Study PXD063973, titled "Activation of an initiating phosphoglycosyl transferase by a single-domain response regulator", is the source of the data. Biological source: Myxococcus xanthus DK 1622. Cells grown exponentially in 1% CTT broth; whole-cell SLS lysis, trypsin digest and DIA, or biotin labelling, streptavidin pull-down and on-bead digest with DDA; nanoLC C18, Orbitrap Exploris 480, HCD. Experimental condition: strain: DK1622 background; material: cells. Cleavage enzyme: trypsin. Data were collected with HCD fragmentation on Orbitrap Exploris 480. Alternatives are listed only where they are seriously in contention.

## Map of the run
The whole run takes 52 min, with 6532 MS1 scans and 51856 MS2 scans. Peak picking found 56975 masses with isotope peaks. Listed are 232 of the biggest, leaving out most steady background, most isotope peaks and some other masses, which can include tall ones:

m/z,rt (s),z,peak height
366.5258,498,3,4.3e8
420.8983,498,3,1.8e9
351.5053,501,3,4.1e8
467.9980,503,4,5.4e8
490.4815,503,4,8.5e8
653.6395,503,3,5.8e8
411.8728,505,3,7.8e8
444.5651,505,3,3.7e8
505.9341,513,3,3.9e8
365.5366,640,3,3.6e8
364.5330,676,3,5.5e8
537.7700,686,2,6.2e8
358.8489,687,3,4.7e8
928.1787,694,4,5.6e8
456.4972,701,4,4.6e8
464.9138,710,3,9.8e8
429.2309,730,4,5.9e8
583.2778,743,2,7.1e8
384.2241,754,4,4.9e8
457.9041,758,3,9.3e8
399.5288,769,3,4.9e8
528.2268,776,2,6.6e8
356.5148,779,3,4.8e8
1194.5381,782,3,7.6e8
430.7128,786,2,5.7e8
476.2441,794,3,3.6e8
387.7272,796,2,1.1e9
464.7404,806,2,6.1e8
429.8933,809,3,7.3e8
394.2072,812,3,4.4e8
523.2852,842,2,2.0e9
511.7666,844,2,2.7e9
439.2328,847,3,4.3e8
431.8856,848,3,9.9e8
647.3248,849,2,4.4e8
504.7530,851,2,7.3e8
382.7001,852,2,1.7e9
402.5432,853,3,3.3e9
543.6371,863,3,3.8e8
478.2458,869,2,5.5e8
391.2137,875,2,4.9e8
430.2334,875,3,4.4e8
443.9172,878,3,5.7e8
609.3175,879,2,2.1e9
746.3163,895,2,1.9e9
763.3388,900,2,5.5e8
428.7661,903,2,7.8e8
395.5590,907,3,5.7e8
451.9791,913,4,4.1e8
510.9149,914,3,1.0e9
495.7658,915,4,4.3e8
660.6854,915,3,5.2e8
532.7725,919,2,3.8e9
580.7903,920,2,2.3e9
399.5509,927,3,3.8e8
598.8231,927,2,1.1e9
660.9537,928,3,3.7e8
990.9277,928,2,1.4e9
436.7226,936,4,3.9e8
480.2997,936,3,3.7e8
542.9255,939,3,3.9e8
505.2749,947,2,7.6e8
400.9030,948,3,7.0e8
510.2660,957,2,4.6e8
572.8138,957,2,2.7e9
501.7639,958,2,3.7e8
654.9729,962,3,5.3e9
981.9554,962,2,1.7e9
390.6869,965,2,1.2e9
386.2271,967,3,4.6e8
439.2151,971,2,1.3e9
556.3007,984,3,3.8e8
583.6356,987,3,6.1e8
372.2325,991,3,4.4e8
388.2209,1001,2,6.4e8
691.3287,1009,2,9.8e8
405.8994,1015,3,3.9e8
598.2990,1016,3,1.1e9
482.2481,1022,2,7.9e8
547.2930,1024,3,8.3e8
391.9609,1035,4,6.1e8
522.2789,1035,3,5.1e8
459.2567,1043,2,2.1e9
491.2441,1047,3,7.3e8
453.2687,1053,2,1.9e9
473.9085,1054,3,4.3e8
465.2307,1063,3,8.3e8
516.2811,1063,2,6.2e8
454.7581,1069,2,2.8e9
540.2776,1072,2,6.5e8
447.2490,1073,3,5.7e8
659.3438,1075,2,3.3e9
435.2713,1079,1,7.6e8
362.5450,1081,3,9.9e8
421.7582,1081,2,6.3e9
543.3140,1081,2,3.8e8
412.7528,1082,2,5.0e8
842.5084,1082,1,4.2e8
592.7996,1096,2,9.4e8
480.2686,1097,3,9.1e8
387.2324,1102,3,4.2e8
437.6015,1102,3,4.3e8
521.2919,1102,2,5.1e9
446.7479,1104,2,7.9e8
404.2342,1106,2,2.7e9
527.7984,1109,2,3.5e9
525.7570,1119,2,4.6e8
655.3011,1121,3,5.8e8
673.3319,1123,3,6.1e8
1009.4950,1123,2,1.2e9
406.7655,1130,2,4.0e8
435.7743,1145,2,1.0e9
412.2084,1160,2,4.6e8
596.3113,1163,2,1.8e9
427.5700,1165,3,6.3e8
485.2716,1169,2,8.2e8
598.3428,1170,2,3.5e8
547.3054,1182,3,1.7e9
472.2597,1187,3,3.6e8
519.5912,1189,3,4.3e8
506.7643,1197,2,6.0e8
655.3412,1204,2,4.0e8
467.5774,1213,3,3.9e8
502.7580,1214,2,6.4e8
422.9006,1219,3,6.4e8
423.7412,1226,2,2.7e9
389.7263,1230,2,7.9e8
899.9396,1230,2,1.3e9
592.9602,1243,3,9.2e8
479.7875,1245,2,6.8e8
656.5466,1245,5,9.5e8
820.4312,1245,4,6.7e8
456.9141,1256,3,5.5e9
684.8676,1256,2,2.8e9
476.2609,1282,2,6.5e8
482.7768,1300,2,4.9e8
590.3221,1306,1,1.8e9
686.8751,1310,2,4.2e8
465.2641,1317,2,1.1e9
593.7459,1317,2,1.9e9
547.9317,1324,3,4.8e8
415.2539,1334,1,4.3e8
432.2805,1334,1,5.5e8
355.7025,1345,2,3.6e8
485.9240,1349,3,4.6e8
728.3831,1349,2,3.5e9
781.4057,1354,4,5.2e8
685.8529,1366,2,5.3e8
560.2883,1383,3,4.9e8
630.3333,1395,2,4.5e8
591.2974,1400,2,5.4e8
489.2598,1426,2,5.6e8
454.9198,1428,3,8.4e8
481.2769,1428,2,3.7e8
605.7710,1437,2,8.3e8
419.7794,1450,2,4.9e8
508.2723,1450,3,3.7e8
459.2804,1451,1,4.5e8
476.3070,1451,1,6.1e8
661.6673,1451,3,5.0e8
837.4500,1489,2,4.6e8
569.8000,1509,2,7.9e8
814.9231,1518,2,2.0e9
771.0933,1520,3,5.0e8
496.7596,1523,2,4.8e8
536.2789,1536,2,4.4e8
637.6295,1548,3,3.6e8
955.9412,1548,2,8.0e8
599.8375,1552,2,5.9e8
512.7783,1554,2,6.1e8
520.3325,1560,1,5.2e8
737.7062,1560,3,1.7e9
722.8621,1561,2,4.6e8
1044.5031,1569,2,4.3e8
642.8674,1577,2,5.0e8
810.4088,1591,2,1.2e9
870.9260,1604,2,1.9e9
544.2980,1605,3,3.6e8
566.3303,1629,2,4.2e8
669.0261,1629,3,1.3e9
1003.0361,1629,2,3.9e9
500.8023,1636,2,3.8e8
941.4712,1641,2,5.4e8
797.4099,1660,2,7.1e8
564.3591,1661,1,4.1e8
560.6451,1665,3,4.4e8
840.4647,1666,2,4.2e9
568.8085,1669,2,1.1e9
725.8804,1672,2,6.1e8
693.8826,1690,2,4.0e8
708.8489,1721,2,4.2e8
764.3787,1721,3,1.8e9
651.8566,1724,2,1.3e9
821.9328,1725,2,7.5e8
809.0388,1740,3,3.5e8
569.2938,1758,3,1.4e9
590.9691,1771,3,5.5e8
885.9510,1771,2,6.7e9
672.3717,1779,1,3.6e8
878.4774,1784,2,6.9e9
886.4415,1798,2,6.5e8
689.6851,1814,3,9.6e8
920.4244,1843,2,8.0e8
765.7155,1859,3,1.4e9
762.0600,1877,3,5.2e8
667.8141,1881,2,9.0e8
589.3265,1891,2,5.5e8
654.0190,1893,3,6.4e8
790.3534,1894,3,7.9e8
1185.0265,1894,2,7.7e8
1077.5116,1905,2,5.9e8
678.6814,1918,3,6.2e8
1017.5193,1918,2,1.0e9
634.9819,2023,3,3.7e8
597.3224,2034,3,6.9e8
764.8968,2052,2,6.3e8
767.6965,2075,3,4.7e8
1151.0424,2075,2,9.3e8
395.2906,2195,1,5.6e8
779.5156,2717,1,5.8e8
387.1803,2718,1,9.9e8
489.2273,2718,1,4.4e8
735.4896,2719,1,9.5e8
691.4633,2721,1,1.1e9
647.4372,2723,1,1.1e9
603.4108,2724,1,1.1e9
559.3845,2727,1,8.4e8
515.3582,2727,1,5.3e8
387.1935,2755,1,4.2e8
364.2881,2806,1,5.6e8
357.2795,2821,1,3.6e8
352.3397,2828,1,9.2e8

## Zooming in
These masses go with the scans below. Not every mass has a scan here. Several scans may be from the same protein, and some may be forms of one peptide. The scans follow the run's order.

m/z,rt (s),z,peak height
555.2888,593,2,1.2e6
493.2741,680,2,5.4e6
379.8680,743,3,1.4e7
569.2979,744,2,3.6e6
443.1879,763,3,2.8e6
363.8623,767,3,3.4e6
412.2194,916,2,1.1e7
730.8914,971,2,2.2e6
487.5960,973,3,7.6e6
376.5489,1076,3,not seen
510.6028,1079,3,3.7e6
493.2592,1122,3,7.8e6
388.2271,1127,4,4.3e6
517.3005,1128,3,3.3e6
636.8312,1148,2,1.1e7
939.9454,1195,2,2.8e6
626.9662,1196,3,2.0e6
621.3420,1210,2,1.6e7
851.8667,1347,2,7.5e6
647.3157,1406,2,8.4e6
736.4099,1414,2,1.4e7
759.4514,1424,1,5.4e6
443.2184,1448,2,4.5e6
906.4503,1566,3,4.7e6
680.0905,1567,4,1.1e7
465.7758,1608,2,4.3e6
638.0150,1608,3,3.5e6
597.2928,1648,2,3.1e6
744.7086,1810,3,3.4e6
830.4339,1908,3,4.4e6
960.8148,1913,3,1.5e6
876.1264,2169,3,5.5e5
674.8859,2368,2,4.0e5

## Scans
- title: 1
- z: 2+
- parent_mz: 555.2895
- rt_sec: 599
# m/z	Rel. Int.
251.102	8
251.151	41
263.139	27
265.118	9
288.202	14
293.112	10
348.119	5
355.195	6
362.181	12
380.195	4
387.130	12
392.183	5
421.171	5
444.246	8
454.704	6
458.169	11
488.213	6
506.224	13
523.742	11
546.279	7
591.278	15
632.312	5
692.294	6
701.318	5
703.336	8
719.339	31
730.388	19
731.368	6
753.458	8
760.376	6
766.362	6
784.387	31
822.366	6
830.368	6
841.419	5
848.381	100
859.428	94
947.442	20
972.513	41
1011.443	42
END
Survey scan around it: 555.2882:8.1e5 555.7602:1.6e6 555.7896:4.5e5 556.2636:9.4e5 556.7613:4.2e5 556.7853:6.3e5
Peak labels: 288.202 -> y2 +LR; 730.388 -> y6; 859.428 -> y7 +E; 972.513 -> y8 +L; 251.151 -> b2 +HL; 380.195 -> b3 +E; 822.366 -> b7; 841.419 -> y7-18; 362.181 -> b3-18; 546.279 -> p-18^2+
First choice: HLEANQELR (very strong)
Likely interfering peptide: VYEQM[+15.9949]AEPK, charge 2, m/z 555.76; its peaks: 263.139 -> b2; 392.183 -> b3; 444.246 -> y4; 591.278 -> y5; 719.339 -> y6; 848.381 -> y7; 1011.443 -> y8

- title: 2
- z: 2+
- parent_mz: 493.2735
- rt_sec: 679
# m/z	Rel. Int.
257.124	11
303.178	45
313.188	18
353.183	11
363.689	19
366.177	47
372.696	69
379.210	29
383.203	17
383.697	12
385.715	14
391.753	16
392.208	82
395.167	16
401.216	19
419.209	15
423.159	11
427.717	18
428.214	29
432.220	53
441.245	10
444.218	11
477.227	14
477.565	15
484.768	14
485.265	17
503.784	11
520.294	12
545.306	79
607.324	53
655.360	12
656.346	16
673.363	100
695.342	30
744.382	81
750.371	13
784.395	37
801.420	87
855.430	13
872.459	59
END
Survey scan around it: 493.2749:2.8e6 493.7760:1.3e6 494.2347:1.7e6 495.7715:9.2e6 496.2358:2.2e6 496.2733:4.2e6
Peak labels: 303.178 -> y2 +QR; 432.220 -> y3 +E; 545.306 -> y4 +L; 673.363 -> y5 +Q; 801.420 -> y6 +Q; 401.216 -> y6^2+; 872.459 -> y7 +A; 313.188 -> b3 +LAQ; 441.245 -> b4 +Q; 655.360 -> y5-18; 784.395 -> y6-17; 392.208 -> y6-18^2+; 855.430 -> y7-17; 257.124 -> int. QQ
First choice: LAQQLEQR (very strong)

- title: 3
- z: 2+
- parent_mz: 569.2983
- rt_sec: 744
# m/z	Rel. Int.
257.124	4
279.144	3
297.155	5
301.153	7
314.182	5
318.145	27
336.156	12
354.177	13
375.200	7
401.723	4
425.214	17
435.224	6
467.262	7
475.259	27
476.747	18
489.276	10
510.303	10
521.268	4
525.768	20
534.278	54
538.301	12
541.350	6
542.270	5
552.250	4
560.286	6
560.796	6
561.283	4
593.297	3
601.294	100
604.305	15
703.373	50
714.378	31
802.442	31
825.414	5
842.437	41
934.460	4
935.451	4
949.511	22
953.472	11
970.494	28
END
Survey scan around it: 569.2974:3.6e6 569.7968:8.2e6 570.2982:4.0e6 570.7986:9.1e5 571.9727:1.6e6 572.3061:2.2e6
Peak labels: 489.276 -> y4; 604.305 -> y5 +D; 703.373 -> y6 +V; 802.442 -> y7 +V; 401.723 -> y7^2+; 949.511 -> y8 +F; 475.259 -> y8^2+; 336.156 -> b3 +STF; 435.224 -> b4 +V; 934.460 -> b8; 318.145 -> b3-18
First choice: STFVVDREGK (very strong)
Likely interfering peptide: APQQIPEAER, charge 2, m/z 569.80; its peaks: 297.155 -> b3; 375.200 -> y3; 425.214 -> b4; 538.301 -> b5; 601.294 -> y5; 714.378 -> y6; 842.437 -> y7; 970.494 -> y8

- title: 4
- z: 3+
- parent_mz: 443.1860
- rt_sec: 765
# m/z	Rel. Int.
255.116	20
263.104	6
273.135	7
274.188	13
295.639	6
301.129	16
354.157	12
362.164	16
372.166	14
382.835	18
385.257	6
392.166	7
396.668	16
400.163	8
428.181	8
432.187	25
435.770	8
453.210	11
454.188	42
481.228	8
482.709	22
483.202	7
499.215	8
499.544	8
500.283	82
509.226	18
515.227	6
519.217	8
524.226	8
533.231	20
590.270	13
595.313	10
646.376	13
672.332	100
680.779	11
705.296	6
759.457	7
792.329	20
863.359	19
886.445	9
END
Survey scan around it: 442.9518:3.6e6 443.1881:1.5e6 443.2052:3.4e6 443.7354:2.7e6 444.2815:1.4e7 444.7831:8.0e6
Peak labels: 453.210 -> y3 +YDR; 590.270 -> y4 +H; 295.639 -> y4^2+; 705.296 -> y5 +D; 792.329 -> y6 +S; 396.668 -> y6^2+; 863.359 -> y7 +A; 432.187 -> y7^2+; 482.709 -> y8^2+ +T; 533.231 -> y9^2+ +T; 263.104 -> b2 +DF; 524.226 -> y9-18^2+
First choice: DFTTASDHYDR (strong)

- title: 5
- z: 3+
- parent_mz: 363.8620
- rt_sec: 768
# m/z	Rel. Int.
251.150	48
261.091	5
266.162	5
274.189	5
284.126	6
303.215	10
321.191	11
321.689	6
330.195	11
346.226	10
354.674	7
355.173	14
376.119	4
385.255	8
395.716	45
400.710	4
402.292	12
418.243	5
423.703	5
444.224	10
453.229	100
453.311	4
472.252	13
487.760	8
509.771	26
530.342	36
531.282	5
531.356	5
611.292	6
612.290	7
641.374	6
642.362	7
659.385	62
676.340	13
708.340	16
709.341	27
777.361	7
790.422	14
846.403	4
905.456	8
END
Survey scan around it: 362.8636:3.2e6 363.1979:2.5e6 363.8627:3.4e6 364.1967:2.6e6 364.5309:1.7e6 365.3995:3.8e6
Peak labels: 303.215 -> y2 +RK; 530.342 -> y4 +QV; 659.385 -> y5 +E; 330.195 -> y5^2+; 790.422 -> y6 +M; 395.716 -> y6^2+; 905.456 -> y7 +D; 453.229 -> y7^2+; 509.771 -> y8^2+ +L; 385.255 -> y3-17; 641.374 -> y5-18; 642.362 -> y5-17; 321.191 -> y5-18^2+; 444.224 -> y7-18^2+; 261.091 -> int. ME; 376.119 -> int. DME
First choice: ALDMEQVRK (very strong)

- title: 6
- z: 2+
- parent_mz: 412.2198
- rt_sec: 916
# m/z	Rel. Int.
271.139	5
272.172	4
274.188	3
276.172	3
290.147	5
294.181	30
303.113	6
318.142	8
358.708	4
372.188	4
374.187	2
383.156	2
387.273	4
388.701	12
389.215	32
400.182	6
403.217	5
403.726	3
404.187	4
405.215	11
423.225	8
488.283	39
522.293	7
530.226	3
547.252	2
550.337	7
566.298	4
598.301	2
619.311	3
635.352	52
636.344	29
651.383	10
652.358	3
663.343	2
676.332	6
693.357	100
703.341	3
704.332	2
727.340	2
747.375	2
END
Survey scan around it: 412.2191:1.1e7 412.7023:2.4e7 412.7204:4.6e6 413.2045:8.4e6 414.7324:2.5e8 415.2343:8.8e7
Relative to scan 3, the neutral mass is about 314.16 Da lighter. Shifted by that mass: scan 3's y5 to 290.147 (y2 here), y6 to 389.215 (y3 here), y7 to 488.283 (y4 here), y8 to 635.352 (y5 here).
Peak labels: 290.147 -> y2 +DR; 389.215 -> y3 +V; 488.283 -> y4 +V; 635.352 -> y5 +F; 372.188 -> y3-17; 318.142 -> b3-18; 403.217 -> p-18^2+
First choice: STFVVDR (very strong)
Likely interfering peptide: MGNVEFK, charge 2, m/z 412.70; its peaks: 294.181 -> y2; 303.113 -> b3; 423.225 -> y3; 522.293 -> y4; 693.357 -> y6

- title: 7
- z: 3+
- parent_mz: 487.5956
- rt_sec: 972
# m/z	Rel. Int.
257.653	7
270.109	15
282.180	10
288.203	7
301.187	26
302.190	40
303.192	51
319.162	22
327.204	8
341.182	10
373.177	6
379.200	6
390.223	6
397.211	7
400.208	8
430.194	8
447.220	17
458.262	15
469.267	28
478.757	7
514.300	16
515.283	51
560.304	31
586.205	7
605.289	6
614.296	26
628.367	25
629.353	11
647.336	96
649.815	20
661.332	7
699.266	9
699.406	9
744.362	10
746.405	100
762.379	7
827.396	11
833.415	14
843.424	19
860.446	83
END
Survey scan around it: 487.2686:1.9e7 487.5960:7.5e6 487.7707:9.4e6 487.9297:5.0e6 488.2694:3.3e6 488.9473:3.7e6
Peak labels: 458.262 -> y4; 515.283 -> y5 +G; 628.367 -> y6 +L; 699.406 -> y7 +A; 661.332 -> b6; 762.379 -> b7 +T; 833.415 -> b8 +A; 744.362 -> b7-18; 373.177 -> b7-17^2+
First choice: AFNKEATALGPDVK (strong)

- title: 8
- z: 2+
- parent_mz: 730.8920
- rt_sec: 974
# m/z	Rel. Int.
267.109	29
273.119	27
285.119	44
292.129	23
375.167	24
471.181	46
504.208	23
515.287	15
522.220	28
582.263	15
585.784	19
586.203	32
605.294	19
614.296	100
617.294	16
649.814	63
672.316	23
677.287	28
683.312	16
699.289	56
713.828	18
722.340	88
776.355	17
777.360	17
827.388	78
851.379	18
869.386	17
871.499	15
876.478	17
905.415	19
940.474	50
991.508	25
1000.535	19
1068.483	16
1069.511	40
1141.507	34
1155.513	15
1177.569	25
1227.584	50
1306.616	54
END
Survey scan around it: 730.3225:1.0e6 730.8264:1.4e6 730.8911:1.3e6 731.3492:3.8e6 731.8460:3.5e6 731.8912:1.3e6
Peak labels: 515.287 -> y5; 871.499 -> y9; 1000.535 -> y10 +E
First choice: AFNKEATALGPDVK (weak)

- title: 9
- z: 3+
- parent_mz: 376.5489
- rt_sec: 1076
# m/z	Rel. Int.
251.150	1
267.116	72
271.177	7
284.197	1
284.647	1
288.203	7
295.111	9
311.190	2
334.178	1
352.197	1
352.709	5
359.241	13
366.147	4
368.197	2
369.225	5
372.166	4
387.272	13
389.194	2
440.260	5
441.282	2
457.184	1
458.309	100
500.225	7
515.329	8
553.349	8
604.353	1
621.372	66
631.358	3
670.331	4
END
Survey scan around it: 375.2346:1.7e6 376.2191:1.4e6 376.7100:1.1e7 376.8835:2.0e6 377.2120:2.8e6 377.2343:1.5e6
Peak labels: 359.241 -> y3 +IAR; 458.309 -> y4 +V; 515.329 -> y5 +G; 372.166 -> b3 +AHY; 500.225 -> b4 +Q; 670.331 -> b6 +LG; 441.282 -> y4-17; 284.197 -> int. VIA
First choice: AHYQLGVIAR (strong)

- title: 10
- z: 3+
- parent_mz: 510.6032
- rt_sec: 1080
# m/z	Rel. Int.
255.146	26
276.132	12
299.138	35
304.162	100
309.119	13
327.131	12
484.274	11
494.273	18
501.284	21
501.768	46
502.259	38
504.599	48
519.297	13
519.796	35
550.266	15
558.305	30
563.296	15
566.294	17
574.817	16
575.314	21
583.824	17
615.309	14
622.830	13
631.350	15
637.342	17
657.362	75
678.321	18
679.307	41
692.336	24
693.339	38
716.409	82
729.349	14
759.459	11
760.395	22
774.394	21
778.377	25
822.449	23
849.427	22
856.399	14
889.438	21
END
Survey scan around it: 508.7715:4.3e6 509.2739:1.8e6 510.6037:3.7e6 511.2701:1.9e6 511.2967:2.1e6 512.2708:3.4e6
Peak labels: 631.350 -> y5; 760.395 -> y6 +E; 889.438 -> y7 +E; 501.768 -> y8^2+ +L; 558.305 -> y9^2+ +I; 637.342 -> y11^2+ +SA; 327.131 -> b4-17; 504.599 -> p-18^3+
First choice: QGASAILEEAQREK (very strong)

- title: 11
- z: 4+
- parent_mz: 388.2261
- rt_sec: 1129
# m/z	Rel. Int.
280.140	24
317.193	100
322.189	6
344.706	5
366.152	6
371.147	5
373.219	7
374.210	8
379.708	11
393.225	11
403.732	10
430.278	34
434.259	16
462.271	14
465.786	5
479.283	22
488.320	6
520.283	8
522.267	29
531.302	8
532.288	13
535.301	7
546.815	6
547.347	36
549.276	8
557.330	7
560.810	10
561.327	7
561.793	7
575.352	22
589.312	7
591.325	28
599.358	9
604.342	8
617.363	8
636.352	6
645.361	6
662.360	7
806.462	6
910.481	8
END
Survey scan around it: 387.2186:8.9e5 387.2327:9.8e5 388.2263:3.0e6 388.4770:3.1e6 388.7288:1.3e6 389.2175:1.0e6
Peak labels: 317.193 -> y3 +AAR; 430.278 -> y4 +L; 280.140 -> b3 +AHA; 393.225 -> b4 +L; 522.267 -> b5 +E; 374.210 -> b7^2+ +PK; 479.283 -> b9^2+ +PL; 560.810 -> b10^2+ +Y; 322.189 -> int. HAL; 599.358 -> int. PKPLY
First choice: AHALEPKPLYLAAR (very strong)

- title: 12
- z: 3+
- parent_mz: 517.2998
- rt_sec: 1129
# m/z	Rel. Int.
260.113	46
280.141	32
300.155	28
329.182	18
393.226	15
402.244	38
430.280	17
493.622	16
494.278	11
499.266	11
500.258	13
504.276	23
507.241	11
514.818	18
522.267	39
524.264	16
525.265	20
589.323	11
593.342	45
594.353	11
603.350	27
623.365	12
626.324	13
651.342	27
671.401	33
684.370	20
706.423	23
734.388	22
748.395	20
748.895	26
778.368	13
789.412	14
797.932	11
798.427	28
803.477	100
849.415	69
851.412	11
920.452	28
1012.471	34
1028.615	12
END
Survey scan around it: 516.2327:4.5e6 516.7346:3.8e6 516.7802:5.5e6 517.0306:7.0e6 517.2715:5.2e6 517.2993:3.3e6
Same neutral mass as scan 11, at another charge and at about the same time. Recurring here: scan 11's b3, b4, b5 and y4.
Peak labels: 430.280 -> y4; 593.342 -> y5 +Y; 706.423 -> y6 +L; 803.477 -> y7 +P; 402.244 -> y7^2+; 1028.615 -> y9 +PK; 514.818 -> y9^2+; 671.401 -> y12^2+ +ALE; 493.622 -> y13^3+ +H; 280.141 -> b3 +AHA; 393.226 -> b4 +L; 522.267 -> b5 +E
First choice: AHALEPKPLYLAAR (very strong)

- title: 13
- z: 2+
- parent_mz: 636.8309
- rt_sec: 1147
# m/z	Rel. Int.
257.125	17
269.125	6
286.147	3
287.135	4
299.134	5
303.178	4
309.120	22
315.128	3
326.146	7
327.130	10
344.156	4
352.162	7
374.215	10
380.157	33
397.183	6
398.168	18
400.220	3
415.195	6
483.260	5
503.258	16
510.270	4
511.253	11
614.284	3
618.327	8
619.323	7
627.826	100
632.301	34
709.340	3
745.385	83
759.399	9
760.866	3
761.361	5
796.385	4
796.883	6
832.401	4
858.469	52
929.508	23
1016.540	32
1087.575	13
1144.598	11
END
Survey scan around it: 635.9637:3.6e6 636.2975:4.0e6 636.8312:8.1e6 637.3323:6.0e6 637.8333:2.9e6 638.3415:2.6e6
Relative to scan 10, this peptide measures about 257.14 Da lighter. Moved by the same mass: that scan's y5 to 374.215 (y3 here), y6 to 503.258 (y4 here), y7 to 632.301 (y5 here).
Peak labels: 303.178 -> y2 +QR; 374.215 -> y3 +A; 503.258 -> y4 +E; 632.301 -> y5 +E; 745.385 -> y6 +L; 858.469 -> y7 +I; 929.508 -> y8 +A; 1016.540 -> y9 +S; 1087.575 -> y10 +A; 1144.598 -> y11 +G; 257.125 -> b3 +QGA; 344.156 -> b4 +S; 415.195 -> b5 +A; 614.284 -> y5-18; 326.146 -> b4-18; 327.130 -> b4-17; 397.183 -> b5-18; 398.168 -> b5-17; 510.270 -> b6-18; 511.253 -> b6-17; 627.826 -> p-18^2+; 287.135 -> int. GASA
First choice: QGASAILEEAQR (very strong)

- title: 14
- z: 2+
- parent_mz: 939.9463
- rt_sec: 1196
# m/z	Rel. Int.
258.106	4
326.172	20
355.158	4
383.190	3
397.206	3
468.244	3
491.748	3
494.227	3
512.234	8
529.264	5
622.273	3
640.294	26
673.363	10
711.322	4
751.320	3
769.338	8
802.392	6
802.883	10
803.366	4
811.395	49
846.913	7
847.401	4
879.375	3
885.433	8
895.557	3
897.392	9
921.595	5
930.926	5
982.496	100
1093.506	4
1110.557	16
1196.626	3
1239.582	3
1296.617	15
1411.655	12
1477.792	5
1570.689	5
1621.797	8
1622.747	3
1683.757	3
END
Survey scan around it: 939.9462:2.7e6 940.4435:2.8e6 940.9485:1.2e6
Peak labels: 673.363 -> y6; 885.433 -> y8 +PD; 982.496 -> y9 +P; 491.748 -> y9^2+; 1110.557 -> y10 +Q; 1239.582 -> y11 +E; 1296.617 -> y12 +G; 1411.655 -> y13 +D; 1621.797 -> y15 +PL; 811.395 -> y15^2+; 846.913 -> y16^2+ +A; 258.106 -> b3 +DAA; 355.158 -> b4 +P; 468.244 -> b5 +L; 640.294 -> b7 +DG; 769.338 -> b8 +E; 897.392 -> b9 +Q; 1093.506 -> y10-17; 802.392 -> y15-18^2+; 802.883 -> y15-17^2+; 622.273 -> b7-18; 751.320 -> b8-18; 879.375 -> b9-18; 930.926 -> p-18^2+; 326.172 -> int. PLD; 383.190 -> int. PLDG; 397.206 -> int. APLD; 512.234 -> int. PLDGE
First choice: DAAPLDGEQPPDGQELAR (very strong)

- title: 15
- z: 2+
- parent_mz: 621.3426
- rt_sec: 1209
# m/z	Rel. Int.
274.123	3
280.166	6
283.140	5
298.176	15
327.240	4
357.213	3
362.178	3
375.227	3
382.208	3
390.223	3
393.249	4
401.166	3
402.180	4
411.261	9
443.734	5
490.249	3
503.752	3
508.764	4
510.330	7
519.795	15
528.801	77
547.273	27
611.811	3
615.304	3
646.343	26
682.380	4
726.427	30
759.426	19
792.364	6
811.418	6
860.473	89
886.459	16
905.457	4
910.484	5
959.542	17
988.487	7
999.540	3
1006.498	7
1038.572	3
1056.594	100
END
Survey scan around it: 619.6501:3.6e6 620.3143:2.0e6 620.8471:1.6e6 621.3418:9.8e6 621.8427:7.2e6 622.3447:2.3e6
Peak labels: 375.227 -> y3 +EVK; 490.249 -> y4 +D; 547.273 -> y5 +G; 646.343 -> y6 +V; 759.426 -> y7 +L; 860.473 -> y8 +T; 959.542 -> y9 +V; 1056.594 -> y10 +P; 528.801 -> y10^2+; 283.140 -> b3 +GQP; 382.208 -> b4 +V; 357.213 -> y3-18; 519.795 -> y10-18^2+; 280.166 -> int. PVT-18; 298.176 -> int. PVT; 401.166 -> int. VGDE; 411.261 -> int. PVTL; 510.330 -> int. PVTLV
First choice: GQPVTLVGDEVK (very strong)

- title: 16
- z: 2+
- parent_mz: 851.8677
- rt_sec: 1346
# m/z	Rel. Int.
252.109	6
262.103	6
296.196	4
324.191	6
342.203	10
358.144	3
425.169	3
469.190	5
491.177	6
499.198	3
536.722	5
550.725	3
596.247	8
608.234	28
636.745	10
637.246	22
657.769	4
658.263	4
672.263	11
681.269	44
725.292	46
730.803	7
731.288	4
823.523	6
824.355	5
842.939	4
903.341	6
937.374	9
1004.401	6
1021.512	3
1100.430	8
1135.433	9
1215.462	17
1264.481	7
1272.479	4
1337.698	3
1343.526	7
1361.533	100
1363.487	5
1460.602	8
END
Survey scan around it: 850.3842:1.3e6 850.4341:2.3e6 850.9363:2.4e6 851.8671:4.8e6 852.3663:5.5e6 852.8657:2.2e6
Peak labels: 262.103 -> y3 +DGA; 425.169 -> y4 +Y; 637.246 -> y6 +PD; 903.341 -> y8 +HE; 1004.401 -> y9 +T; 1135.433 -> y10 +M; 1264.481 -> y11 +E; 1361.533 -> y12 +P; 681.269 -> y12^2+; 1460.602 -> y13 +V; 730.803 -> y13^2+; 342.203 -> b3 +EIV; 1343.526 -> y12-18; 672.263 -> y12-18^2+; 324.191 -> b3-18; 358.144 -> int. PEM; 491.177 -> int. PDYD; 499.198 -> int. EMTH; 596.247 -> int. PEMTH; 725.292 -> int. PEMTHE
First choice: EIVPEMTHEPDYDGA (very strong)

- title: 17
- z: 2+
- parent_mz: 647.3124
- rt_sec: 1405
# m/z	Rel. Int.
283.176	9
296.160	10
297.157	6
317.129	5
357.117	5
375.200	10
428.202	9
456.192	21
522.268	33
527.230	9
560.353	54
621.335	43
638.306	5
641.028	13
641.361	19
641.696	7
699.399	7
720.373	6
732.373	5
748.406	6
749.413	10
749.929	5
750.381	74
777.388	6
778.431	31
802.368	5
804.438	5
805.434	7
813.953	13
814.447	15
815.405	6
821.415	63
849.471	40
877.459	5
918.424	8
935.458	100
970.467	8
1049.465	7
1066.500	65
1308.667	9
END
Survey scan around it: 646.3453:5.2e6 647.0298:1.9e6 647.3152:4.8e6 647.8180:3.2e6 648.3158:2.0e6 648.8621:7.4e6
Peak labels: 375.200 -> y3 +EAR; 522.268 -> y4 +F; 621.335 -> y5 +V; 750.381 -> y6 +E; 821.415 -> y7 +A; 935.458 -> y8 +N; 1066.500 -> y9 +M; 732.373 -> y6-18; 918.424 -> y8-17; 1049.465 -> y9-17; 456.192 -> b5-17; 527.230 -> b6-17; 638.306 -> p-18^2+; 317.129 -> int. MNA
First choice: AGVMNAEVFEAR (strong)

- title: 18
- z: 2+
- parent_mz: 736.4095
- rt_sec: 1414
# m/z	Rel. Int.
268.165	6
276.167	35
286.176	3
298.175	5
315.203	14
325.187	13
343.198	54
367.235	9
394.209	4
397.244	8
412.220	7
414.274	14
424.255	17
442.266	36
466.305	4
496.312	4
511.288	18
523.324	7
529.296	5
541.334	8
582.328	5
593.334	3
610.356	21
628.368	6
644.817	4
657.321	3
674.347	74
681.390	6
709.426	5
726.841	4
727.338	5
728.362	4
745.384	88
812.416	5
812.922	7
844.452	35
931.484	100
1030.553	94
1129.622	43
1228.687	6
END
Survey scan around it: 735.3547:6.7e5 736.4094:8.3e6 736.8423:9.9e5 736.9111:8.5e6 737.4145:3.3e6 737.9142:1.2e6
Peak labels: 276.167 -> y2 +TR; 674.347 -> y6; 745.384 -> y7 +A; 844.452 -> y8 +V; 931.484 -> y9 +S; 1030.553 -> y10 +V; 1129.622 -> y11 +V; 1228.687 -> y12 +V; 343.198 -> b4; 442.266 -> b5 +V; 541.334 -> b6 +V; 628.368 -> b7 +S; 657.321 -> y6-17; 728.362 -> y7-17; 325.187 -> b4-18; 424.255 -> b5-18; 523.324 -> b6-18; 610.356 -> b7-18; 709.426 -> b8-18; 315.203 -> a4; 414.274 -> a5; 268.165 -> int. VAP; 286.176 -> int. SVV
First choice: GSVVVVSVAPSVDTR (very strong)

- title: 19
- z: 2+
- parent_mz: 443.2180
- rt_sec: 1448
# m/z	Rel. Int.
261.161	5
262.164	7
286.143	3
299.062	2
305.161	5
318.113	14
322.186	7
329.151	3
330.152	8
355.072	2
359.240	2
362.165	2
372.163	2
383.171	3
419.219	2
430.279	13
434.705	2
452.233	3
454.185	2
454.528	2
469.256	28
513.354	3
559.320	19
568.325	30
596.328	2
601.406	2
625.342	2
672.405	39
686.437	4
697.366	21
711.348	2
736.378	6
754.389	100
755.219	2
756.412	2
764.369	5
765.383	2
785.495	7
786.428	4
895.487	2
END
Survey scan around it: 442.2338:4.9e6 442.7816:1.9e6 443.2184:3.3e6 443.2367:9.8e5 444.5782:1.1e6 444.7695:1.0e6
Peak labels: 322.186 -> y2 +FR; 469.256 -> y3 +F; 568.325 -> y4 +V; 697.366 -> y5 +E; 754.389 -> y6 +G; 318.113 -> b3 +MGE; 305.161 -> y2-17; 452.233 -> y3-17; 736.378 -> y6-18; 434.705 -> p-17^2+; 286.143 -> int. GEV
First choice: MGEVFFR (very strong)
Likely interfering peptide: VLLEAALR, charge 2, m/z 442.78; its peaks: 359.240 -> y3; 430.279 -> y4; 559.320 -> y5; 672.405 -> y6

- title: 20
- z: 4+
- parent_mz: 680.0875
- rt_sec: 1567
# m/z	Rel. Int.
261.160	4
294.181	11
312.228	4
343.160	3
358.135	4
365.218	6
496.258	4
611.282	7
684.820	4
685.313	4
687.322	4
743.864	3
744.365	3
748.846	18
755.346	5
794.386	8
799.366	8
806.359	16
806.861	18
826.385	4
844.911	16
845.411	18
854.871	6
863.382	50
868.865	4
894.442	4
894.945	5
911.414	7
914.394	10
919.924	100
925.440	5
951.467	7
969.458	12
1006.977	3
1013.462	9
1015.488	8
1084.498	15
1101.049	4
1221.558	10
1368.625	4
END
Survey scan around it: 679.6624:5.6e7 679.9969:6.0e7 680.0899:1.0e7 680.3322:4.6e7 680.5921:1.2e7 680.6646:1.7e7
Peak labels: 687.322 -> y11^2+; 743.864 -> y12^2+ +L; 794.386 -> y13^2+ +T; 844.911 -> y14^2+ +T; 894.442 -> y15^2+ +V; 951.467 -> y16^2+ +N; 1015.488 -> y17^2+ +Q; 261.160 -> b2 +FI; 1006.977 -> y17-17^2+; 744.365 -> y12^2+ 13C; 845.411 -> y14^2+ 13C; 894.945 -> y15^2+ 13C
First choice: FIGAEGIQNVTTLSDYKDREFGEK (strong)
Likely interfering peptide: VVINDGAFHAVDSSEMAFK, charge 3, m/z 679.66; its peaks: 294.181 -> y2; 312.228 -> b3; 365.218 -> y3; 496.258 -> y4; 799.366 -> y7; 914.394 -> y8; 1013.462 -> y9; 1084.498 -> y10; 1221.558 -> y11; 1368.625 -> y12

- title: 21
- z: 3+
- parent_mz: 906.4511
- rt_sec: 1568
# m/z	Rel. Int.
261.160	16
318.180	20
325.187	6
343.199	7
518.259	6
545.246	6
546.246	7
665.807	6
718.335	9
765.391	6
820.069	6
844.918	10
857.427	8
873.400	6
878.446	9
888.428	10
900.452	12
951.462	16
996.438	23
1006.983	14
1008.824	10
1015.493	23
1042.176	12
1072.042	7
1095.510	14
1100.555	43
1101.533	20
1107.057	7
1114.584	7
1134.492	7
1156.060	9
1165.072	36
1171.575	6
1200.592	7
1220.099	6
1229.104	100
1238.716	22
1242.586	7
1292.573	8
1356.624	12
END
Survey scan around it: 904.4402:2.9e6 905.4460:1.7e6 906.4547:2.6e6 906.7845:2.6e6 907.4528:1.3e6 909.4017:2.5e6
The same neutral mass as scan 20, at another charge and at about the same time. The peaks in common include that scan's b2, y14^2+, y16^2+ and y17^2+.
Peak labels: 765.391 -> y6; 1171.575 -> y9 +YKD; 844.918 -> y14^2+; 951.462 -> y16^2+ +NV; 1015.493 -> y17^2+ +Q; 1072.042 -> y18^2+ +I; 1100.555 -> y19^2+ +G; 1165.072 -> y20^2+ +E; 1200.592 -> y21^2+ +A; 1229.104 -> y22^2+ +G; 857.427 -> y23^3+ +I; 261.160 -> b2 +FI; 318.180 -> b3 +G; 518.259 -> b5 +AE; 1356.624 -> y11-17; 1006.983 -> y17-17^2+; 1156.060 -> y20-18^2+; 1220.099 -> y22-18^2+; 900.452 -> p-18^3+
First choice: FIGAEGIQNVTTLSDYKDREFGEK (strong)

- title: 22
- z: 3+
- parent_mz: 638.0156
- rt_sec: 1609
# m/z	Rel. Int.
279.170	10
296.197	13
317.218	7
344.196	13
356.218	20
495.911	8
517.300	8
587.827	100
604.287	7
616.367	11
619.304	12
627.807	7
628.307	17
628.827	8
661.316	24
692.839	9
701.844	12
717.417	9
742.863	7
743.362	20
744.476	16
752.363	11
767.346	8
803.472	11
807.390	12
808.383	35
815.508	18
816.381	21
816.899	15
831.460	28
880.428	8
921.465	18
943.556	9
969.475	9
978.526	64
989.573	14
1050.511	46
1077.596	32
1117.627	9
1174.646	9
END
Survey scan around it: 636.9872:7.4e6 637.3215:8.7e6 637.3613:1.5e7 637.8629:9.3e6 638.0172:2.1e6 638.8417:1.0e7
Peak labels: 744.476 -> y6; 815.508 -> y7 +A; 943.556 -> y8 +Q; 969.475 -> b9; 767.346 -> b7-18; 880.428 -> b8-18
First choice: EQGRQEGLAQATEIILR (weak)
Likely interfering peptide: VPVFNTVAEAVK, charge 2, m/z 637.36; its peaks: 296.197 -> b3; 317.218 -> y3; 517.300 -> y5; 616.367 -> y6; 717.417 -> y7; 831.460 -> y8; 978.526 -> y9; 1077.596 -> y10; 1174.646 -> y11

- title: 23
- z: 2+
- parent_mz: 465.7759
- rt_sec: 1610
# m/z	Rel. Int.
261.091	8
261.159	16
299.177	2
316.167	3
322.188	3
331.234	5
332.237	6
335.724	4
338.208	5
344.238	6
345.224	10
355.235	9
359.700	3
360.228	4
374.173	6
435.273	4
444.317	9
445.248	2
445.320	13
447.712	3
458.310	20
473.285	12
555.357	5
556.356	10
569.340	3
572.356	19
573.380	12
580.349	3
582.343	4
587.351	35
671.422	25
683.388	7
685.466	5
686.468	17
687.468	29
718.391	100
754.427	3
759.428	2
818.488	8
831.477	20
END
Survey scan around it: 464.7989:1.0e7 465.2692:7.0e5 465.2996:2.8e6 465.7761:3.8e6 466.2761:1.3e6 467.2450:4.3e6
Peak labels: 345.224 -> y3 +IGR; 458.310 -> y4 +L; 587.351 -> y5 +E; 718.391 -> y6 +M; 359.700 -> y6^2+; 831.477 -> y7 +L; 569.340 -> y5-18; 261.091 -> int. ME; 374.173 -> int. LME
First choice: VLMELIGR (very strong)

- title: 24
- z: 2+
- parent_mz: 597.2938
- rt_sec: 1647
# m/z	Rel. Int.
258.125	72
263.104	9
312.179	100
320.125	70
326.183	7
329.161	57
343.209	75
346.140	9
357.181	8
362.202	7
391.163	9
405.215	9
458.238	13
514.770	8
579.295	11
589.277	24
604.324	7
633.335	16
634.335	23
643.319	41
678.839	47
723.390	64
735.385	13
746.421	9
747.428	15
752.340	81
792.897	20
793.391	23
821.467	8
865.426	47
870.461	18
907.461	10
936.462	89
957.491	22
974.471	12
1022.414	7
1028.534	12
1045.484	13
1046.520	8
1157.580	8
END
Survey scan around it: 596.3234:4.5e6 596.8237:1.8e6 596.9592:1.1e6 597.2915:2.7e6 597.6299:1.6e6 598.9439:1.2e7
Peak labels: 343.209 -> y3 +PAR; 458.238 -> y4 +D; 589.277 -> y5 +M; 752.340 -> y6 +Y; 865.426 -> y7 +I; 936.462 -> y8 +A; 258.125 -> b2 +AW; 329.161 -> b3 +A; 326.183 -> y3-17
First choice: AWAIYMDPAR (very strong)

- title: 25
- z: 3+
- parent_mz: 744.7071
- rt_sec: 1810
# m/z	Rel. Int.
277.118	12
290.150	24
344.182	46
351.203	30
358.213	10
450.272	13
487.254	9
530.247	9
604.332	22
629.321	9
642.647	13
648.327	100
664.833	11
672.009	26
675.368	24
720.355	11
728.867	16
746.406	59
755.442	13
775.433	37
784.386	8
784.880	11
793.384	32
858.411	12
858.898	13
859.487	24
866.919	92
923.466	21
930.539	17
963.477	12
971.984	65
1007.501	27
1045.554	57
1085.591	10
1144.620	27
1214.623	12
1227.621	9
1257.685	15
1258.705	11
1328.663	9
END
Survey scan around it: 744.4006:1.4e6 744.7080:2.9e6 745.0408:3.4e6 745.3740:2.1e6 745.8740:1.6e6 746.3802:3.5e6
Peak labels: 351.203 -> y3 +FGK; 450.272 -> y4 +V; 775.433 -> y7 +PDI; 1227.621 -> y11; 1328.663 -> y12 +T; 664.833 -> y12^2+; 728.867 -> y13^2+ +Q; 793.384 -> y14^2+ +E; 866.919 -> y15^2+ +F; 923.466 -> y16^2+ +I; 971.984 -> y17^2+ +P; 648.327 -> y17^3+; 1007.501 -> y18^2+ +A; 672.009 -> y18^3+; 290.150 -> b3 +AFA; 720.355 -> y13-17^2+; 784.386 -> y14-18^2+; 784.880 -> y14-17^2+; 858.411 -> y15-17^2+; 963.477 -> y17-17^2+; 277.118 -> int. FE; 358.213 -> int. PIF; 487.254 -> int. PIFE
First choice: AFAPIFEQTSNNHPDIVFGK (very strong)

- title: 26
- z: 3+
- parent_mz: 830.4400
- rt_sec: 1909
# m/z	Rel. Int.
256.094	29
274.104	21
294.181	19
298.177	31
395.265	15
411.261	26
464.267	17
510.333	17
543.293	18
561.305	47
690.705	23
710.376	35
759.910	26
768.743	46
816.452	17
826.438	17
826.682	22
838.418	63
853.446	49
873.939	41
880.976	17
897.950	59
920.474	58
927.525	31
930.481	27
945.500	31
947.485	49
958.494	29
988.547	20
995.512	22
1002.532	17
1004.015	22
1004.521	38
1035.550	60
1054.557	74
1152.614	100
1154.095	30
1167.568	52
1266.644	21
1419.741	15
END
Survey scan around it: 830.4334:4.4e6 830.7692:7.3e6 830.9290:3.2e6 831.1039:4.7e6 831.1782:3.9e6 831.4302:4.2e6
Peak labels: 294.181 -> y2 +FK; 853.446 -> y7; 995.512 -> y9 +AA; 1167.568 -> y11 +GD; 1266.644 -> y12 +V; 897.950 -> y17^2+; 947.485 -> y18^2+ +V; 1004.015 -> y19^2+ +L; 1054.557 -> y20^2+ +T; 1152.614 -> y22^2+ +PV; 768.743 -> y22^3+; 298.177 -> int. PVT; 411.261 -> int. PVTL; 510.333 -> int. PVTLV; 1004.521 -> y19^2+ 13C
First choice: GQPVTLVGDEVKVGDAAPDFTVFK (strong)

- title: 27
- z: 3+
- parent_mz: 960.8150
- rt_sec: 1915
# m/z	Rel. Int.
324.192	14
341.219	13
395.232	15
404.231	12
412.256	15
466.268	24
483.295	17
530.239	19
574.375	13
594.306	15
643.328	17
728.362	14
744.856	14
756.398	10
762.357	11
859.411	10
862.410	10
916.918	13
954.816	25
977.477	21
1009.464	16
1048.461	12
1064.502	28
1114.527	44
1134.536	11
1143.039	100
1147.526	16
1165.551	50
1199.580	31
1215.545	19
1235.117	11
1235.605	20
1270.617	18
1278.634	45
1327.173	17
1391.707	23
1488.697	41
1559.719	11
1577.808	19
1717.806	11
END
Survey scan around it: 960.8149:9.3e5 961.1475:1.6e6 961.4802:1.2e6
Peak labels: 594.306 -> y5; 1048.461 -> y9; 1147.526 -> y10 +V; 1488.697 -> y13 +PLM; 744.856 -> y13^2+; 1559.719 -> y14 +A; 1717.806 -> y16 +AS; 859.411 -> y16^2+; 916.918 -> y17^2+ +D; 1009.464 -> y19^2+ +GQ; 1114.527 -> y21^2+ +PL; 1143.039 -> y22^2+ +G; 1199.580 -> y23^2+ +L; 1235.117 -> y24^2+ +A; 1270.617 -> y25^2+ +A; 1327.173 -> y26^2+ +L; 341.219 -> b3 +QVL; 412.256 -> b4 +A; 483.295 -> b5 +A; 1134.536 -> y22-17^2+; 324.192 -> b3-17; 395.232 -> b4-17; 466.268 -> b5-17; 954.816 -> p-18^3+
First choice: QVLAALGPLGQDASAPLMVSDHDGQYAR (very strong)

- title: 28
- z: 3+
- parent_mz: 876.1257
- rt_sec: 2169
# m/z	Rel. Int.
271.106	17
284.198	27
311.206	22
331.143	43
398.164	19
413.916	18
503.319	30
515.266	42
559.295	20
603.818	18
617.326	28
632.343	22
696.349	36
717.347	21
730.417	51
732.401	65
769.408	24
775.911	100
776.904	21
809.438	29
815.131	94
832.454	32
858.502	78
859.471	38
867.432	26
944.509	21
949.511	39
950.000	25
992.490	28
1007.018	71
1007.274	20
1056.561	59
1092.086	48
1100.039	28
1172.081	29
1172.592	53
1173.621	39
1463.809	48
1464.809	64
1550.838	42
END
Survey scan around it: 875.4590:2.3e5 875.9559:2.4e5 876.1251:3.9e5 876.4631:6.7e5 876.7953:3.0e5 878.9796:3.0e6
Peak labels: 559.295 -> y4; 696.349 -> y5 +H; 809.438 -> y6 +L; 1463.809 -> y12; 732.401 -> y12^2+; 1550.838 -> y13 +S; 775.911 -> y13^2+; 832.454 -> y14^2+ +I; 949.511 -> y16^2+ +SF; 1007.018 -> y17^2+ +D; 1056.561 -> y18^2+ +V; 1092.086 -> y19^2+ +A; 1172.081 -> y20^2+ +C[+57.0215]; 284.198 -> b3 +ALV; 515.266 -> b5 +C[+57.0215]A; 331.143 -> int. VC[+57.0215]A; 1172.592 -> y20^2+ 13C; 1464.809 -> y12 13C
First choice: ALVC[+57.0215]AVDSFISPETLTLLHQQQR (weak) / ALVC[+57.0215]AVDSFLSPETLTLLHQQQR (weak)

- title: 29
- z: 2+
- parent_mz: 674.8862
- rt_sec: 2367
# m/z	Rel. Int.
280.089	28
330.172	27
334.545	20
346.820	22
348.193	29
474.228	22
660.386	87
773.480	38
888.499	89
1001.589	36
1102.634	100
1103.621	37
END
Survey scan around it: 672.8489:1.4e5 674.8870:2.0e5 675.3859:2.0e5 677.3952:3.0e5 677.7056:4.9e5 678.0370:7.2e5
Peak labels: 660.386 -> y6; 773.480 -> y7 +L; 888.499 -> y8 +D; 1001.589 -> y9 +L; 1102.634 -> y10 +T; 348.193 -> b3 +FVT
First choice: FVTLDLPFALGR (strong)

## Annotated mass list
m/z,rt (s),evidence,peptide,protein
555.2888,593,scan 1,HLEANQELR,DnaJ domain protein (Q1DAP5)
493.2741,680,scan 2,LAQQLEQR,DnaJ domain protein (Q1DAP5)
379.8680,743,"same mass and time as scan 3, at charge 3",STFVVDREGK,tpx
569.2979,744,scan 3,STFVVDREGK,tpx
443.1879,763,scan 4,DFTTASDHYDR,DnaJ domain protein (Q1DAP5)
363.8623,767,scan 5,ALDMEQVRK,trx
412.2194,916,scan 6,STFVVDR,tpx
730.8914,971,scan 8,AFNKEATALGPDVK (uncertain),"tpx, if the peptide is right"
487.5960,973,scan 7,AFNKEATALGPDVK,tpx
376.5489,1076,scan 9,AHYQLGVIAR,DnaJ domain protein (Q1DAP5)
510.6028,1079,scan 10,QGASAILEEAQREK,Flagellar assembly protein FliH (Q1D9L2)
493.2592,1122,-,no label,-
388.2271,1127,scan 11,AHALEPKPLYLAAR,DnaJ domain protein (Q1DAP5)
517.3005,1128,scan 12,AHALEPKPLYLAAR,DnaJ domain protein (Q1DAP5)
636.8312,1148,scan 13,QGASAILEEAQR,Flagellar assembly protein FliH (Q1D9L2)
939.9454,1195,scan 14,DAAPLDGEQPPDGQELAR,Conserved domain protein (Q1DG95)
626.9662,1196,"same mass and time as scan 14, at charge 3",DAAPLDGEQPPDGQELAR,Conserved domain protein (Q1DG95)
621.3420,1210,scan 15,GQPVTLVGDEVK,tpx
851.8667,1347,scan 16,EIVPEMTHEPDYDGA,tpx
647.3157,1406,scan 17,AGVMNAEVFEAR,Flagellar assembly protein FliH (Q1D9L2)
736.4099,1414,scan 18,GSVVVVSVAPSVDTR,tpx
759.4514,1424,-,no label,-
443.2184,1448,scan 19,MGEVFFR,DnaJ domain protein (Q1DAP5)
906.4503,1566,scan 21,FIGAEGIQNVTTLSDYKDREFGEK,tpx
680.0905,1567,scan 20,FIGAEGIQNVTTLSDYKDREFGEK,tpx
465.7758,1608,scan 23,VLMELIGR,Flagellar assembly protein FliH (Q1D9L2)
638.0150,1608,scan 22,EQGRQEGLAQATEIILR (uncertain),"Flagellar assembly protein FliH (Q1D9L2), if the peptide is right"
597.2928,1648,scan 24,AWAIYMDPAR,DnaJ domain protein (Q1DAP5)
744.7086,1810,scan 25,AFAPIFEQTSNNHPDIVFGK,trx
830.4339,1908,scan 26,GQPVTLVGDEVKVGDAAPDFTVFK,tpx
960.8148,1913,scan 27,QVLAALGPLGQDASAPLMVSDHDGQYAR,Conserved domain protein (Q1DG95)
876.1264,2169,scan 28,ALVC[+57.0215]AVDSFISPETLTLLHQQQR (I or L uncertain),Conserved domain protein (Q1DG95)
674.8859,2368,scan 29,FVTLDLPFALGR,tpx

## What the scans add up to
- Scans 1, 2, 4, 9, 11, 12, 19 and 24: 7 peptides of DnaJ domain protein (MXAN_2049, Q1DAP5). These scans cover residues 41-48, 162-168, 171-205, 229-238 and 260-268 of its 285 residues.
- Scans 3, 6, 7, 15, 16, 18, 20, 21, 26 and 29: 9 peptides of Thiol peroxidase (tpx, Q1CYA4). These scans cover residues 12-35, 48-62, 70-83, 86-121, 135-144 and 149-163 of its 171 residues. Scan 8 may belong here too.
- Scans 5 and 25: 2 peptides of Thioredoxin (trx, Q1CXA8). These scans cover residues 35-54 and 105-113 of its 125 residues.
- Scans 10, 13, 17 and 23: 4 peptides of Flagellar assembly protein FliH (MXAN_2441, Q1D9L2). These scans cover residues 29-54 and 164-171 of its 223 residues. Scan 22 may belong here too.
- Scans 14, 27 and 28: 3 peptides of Conserved domain protein (MXAN_0045, Q1DG95). These scans cover residues 180-202 and 243-288 of its 376 residues.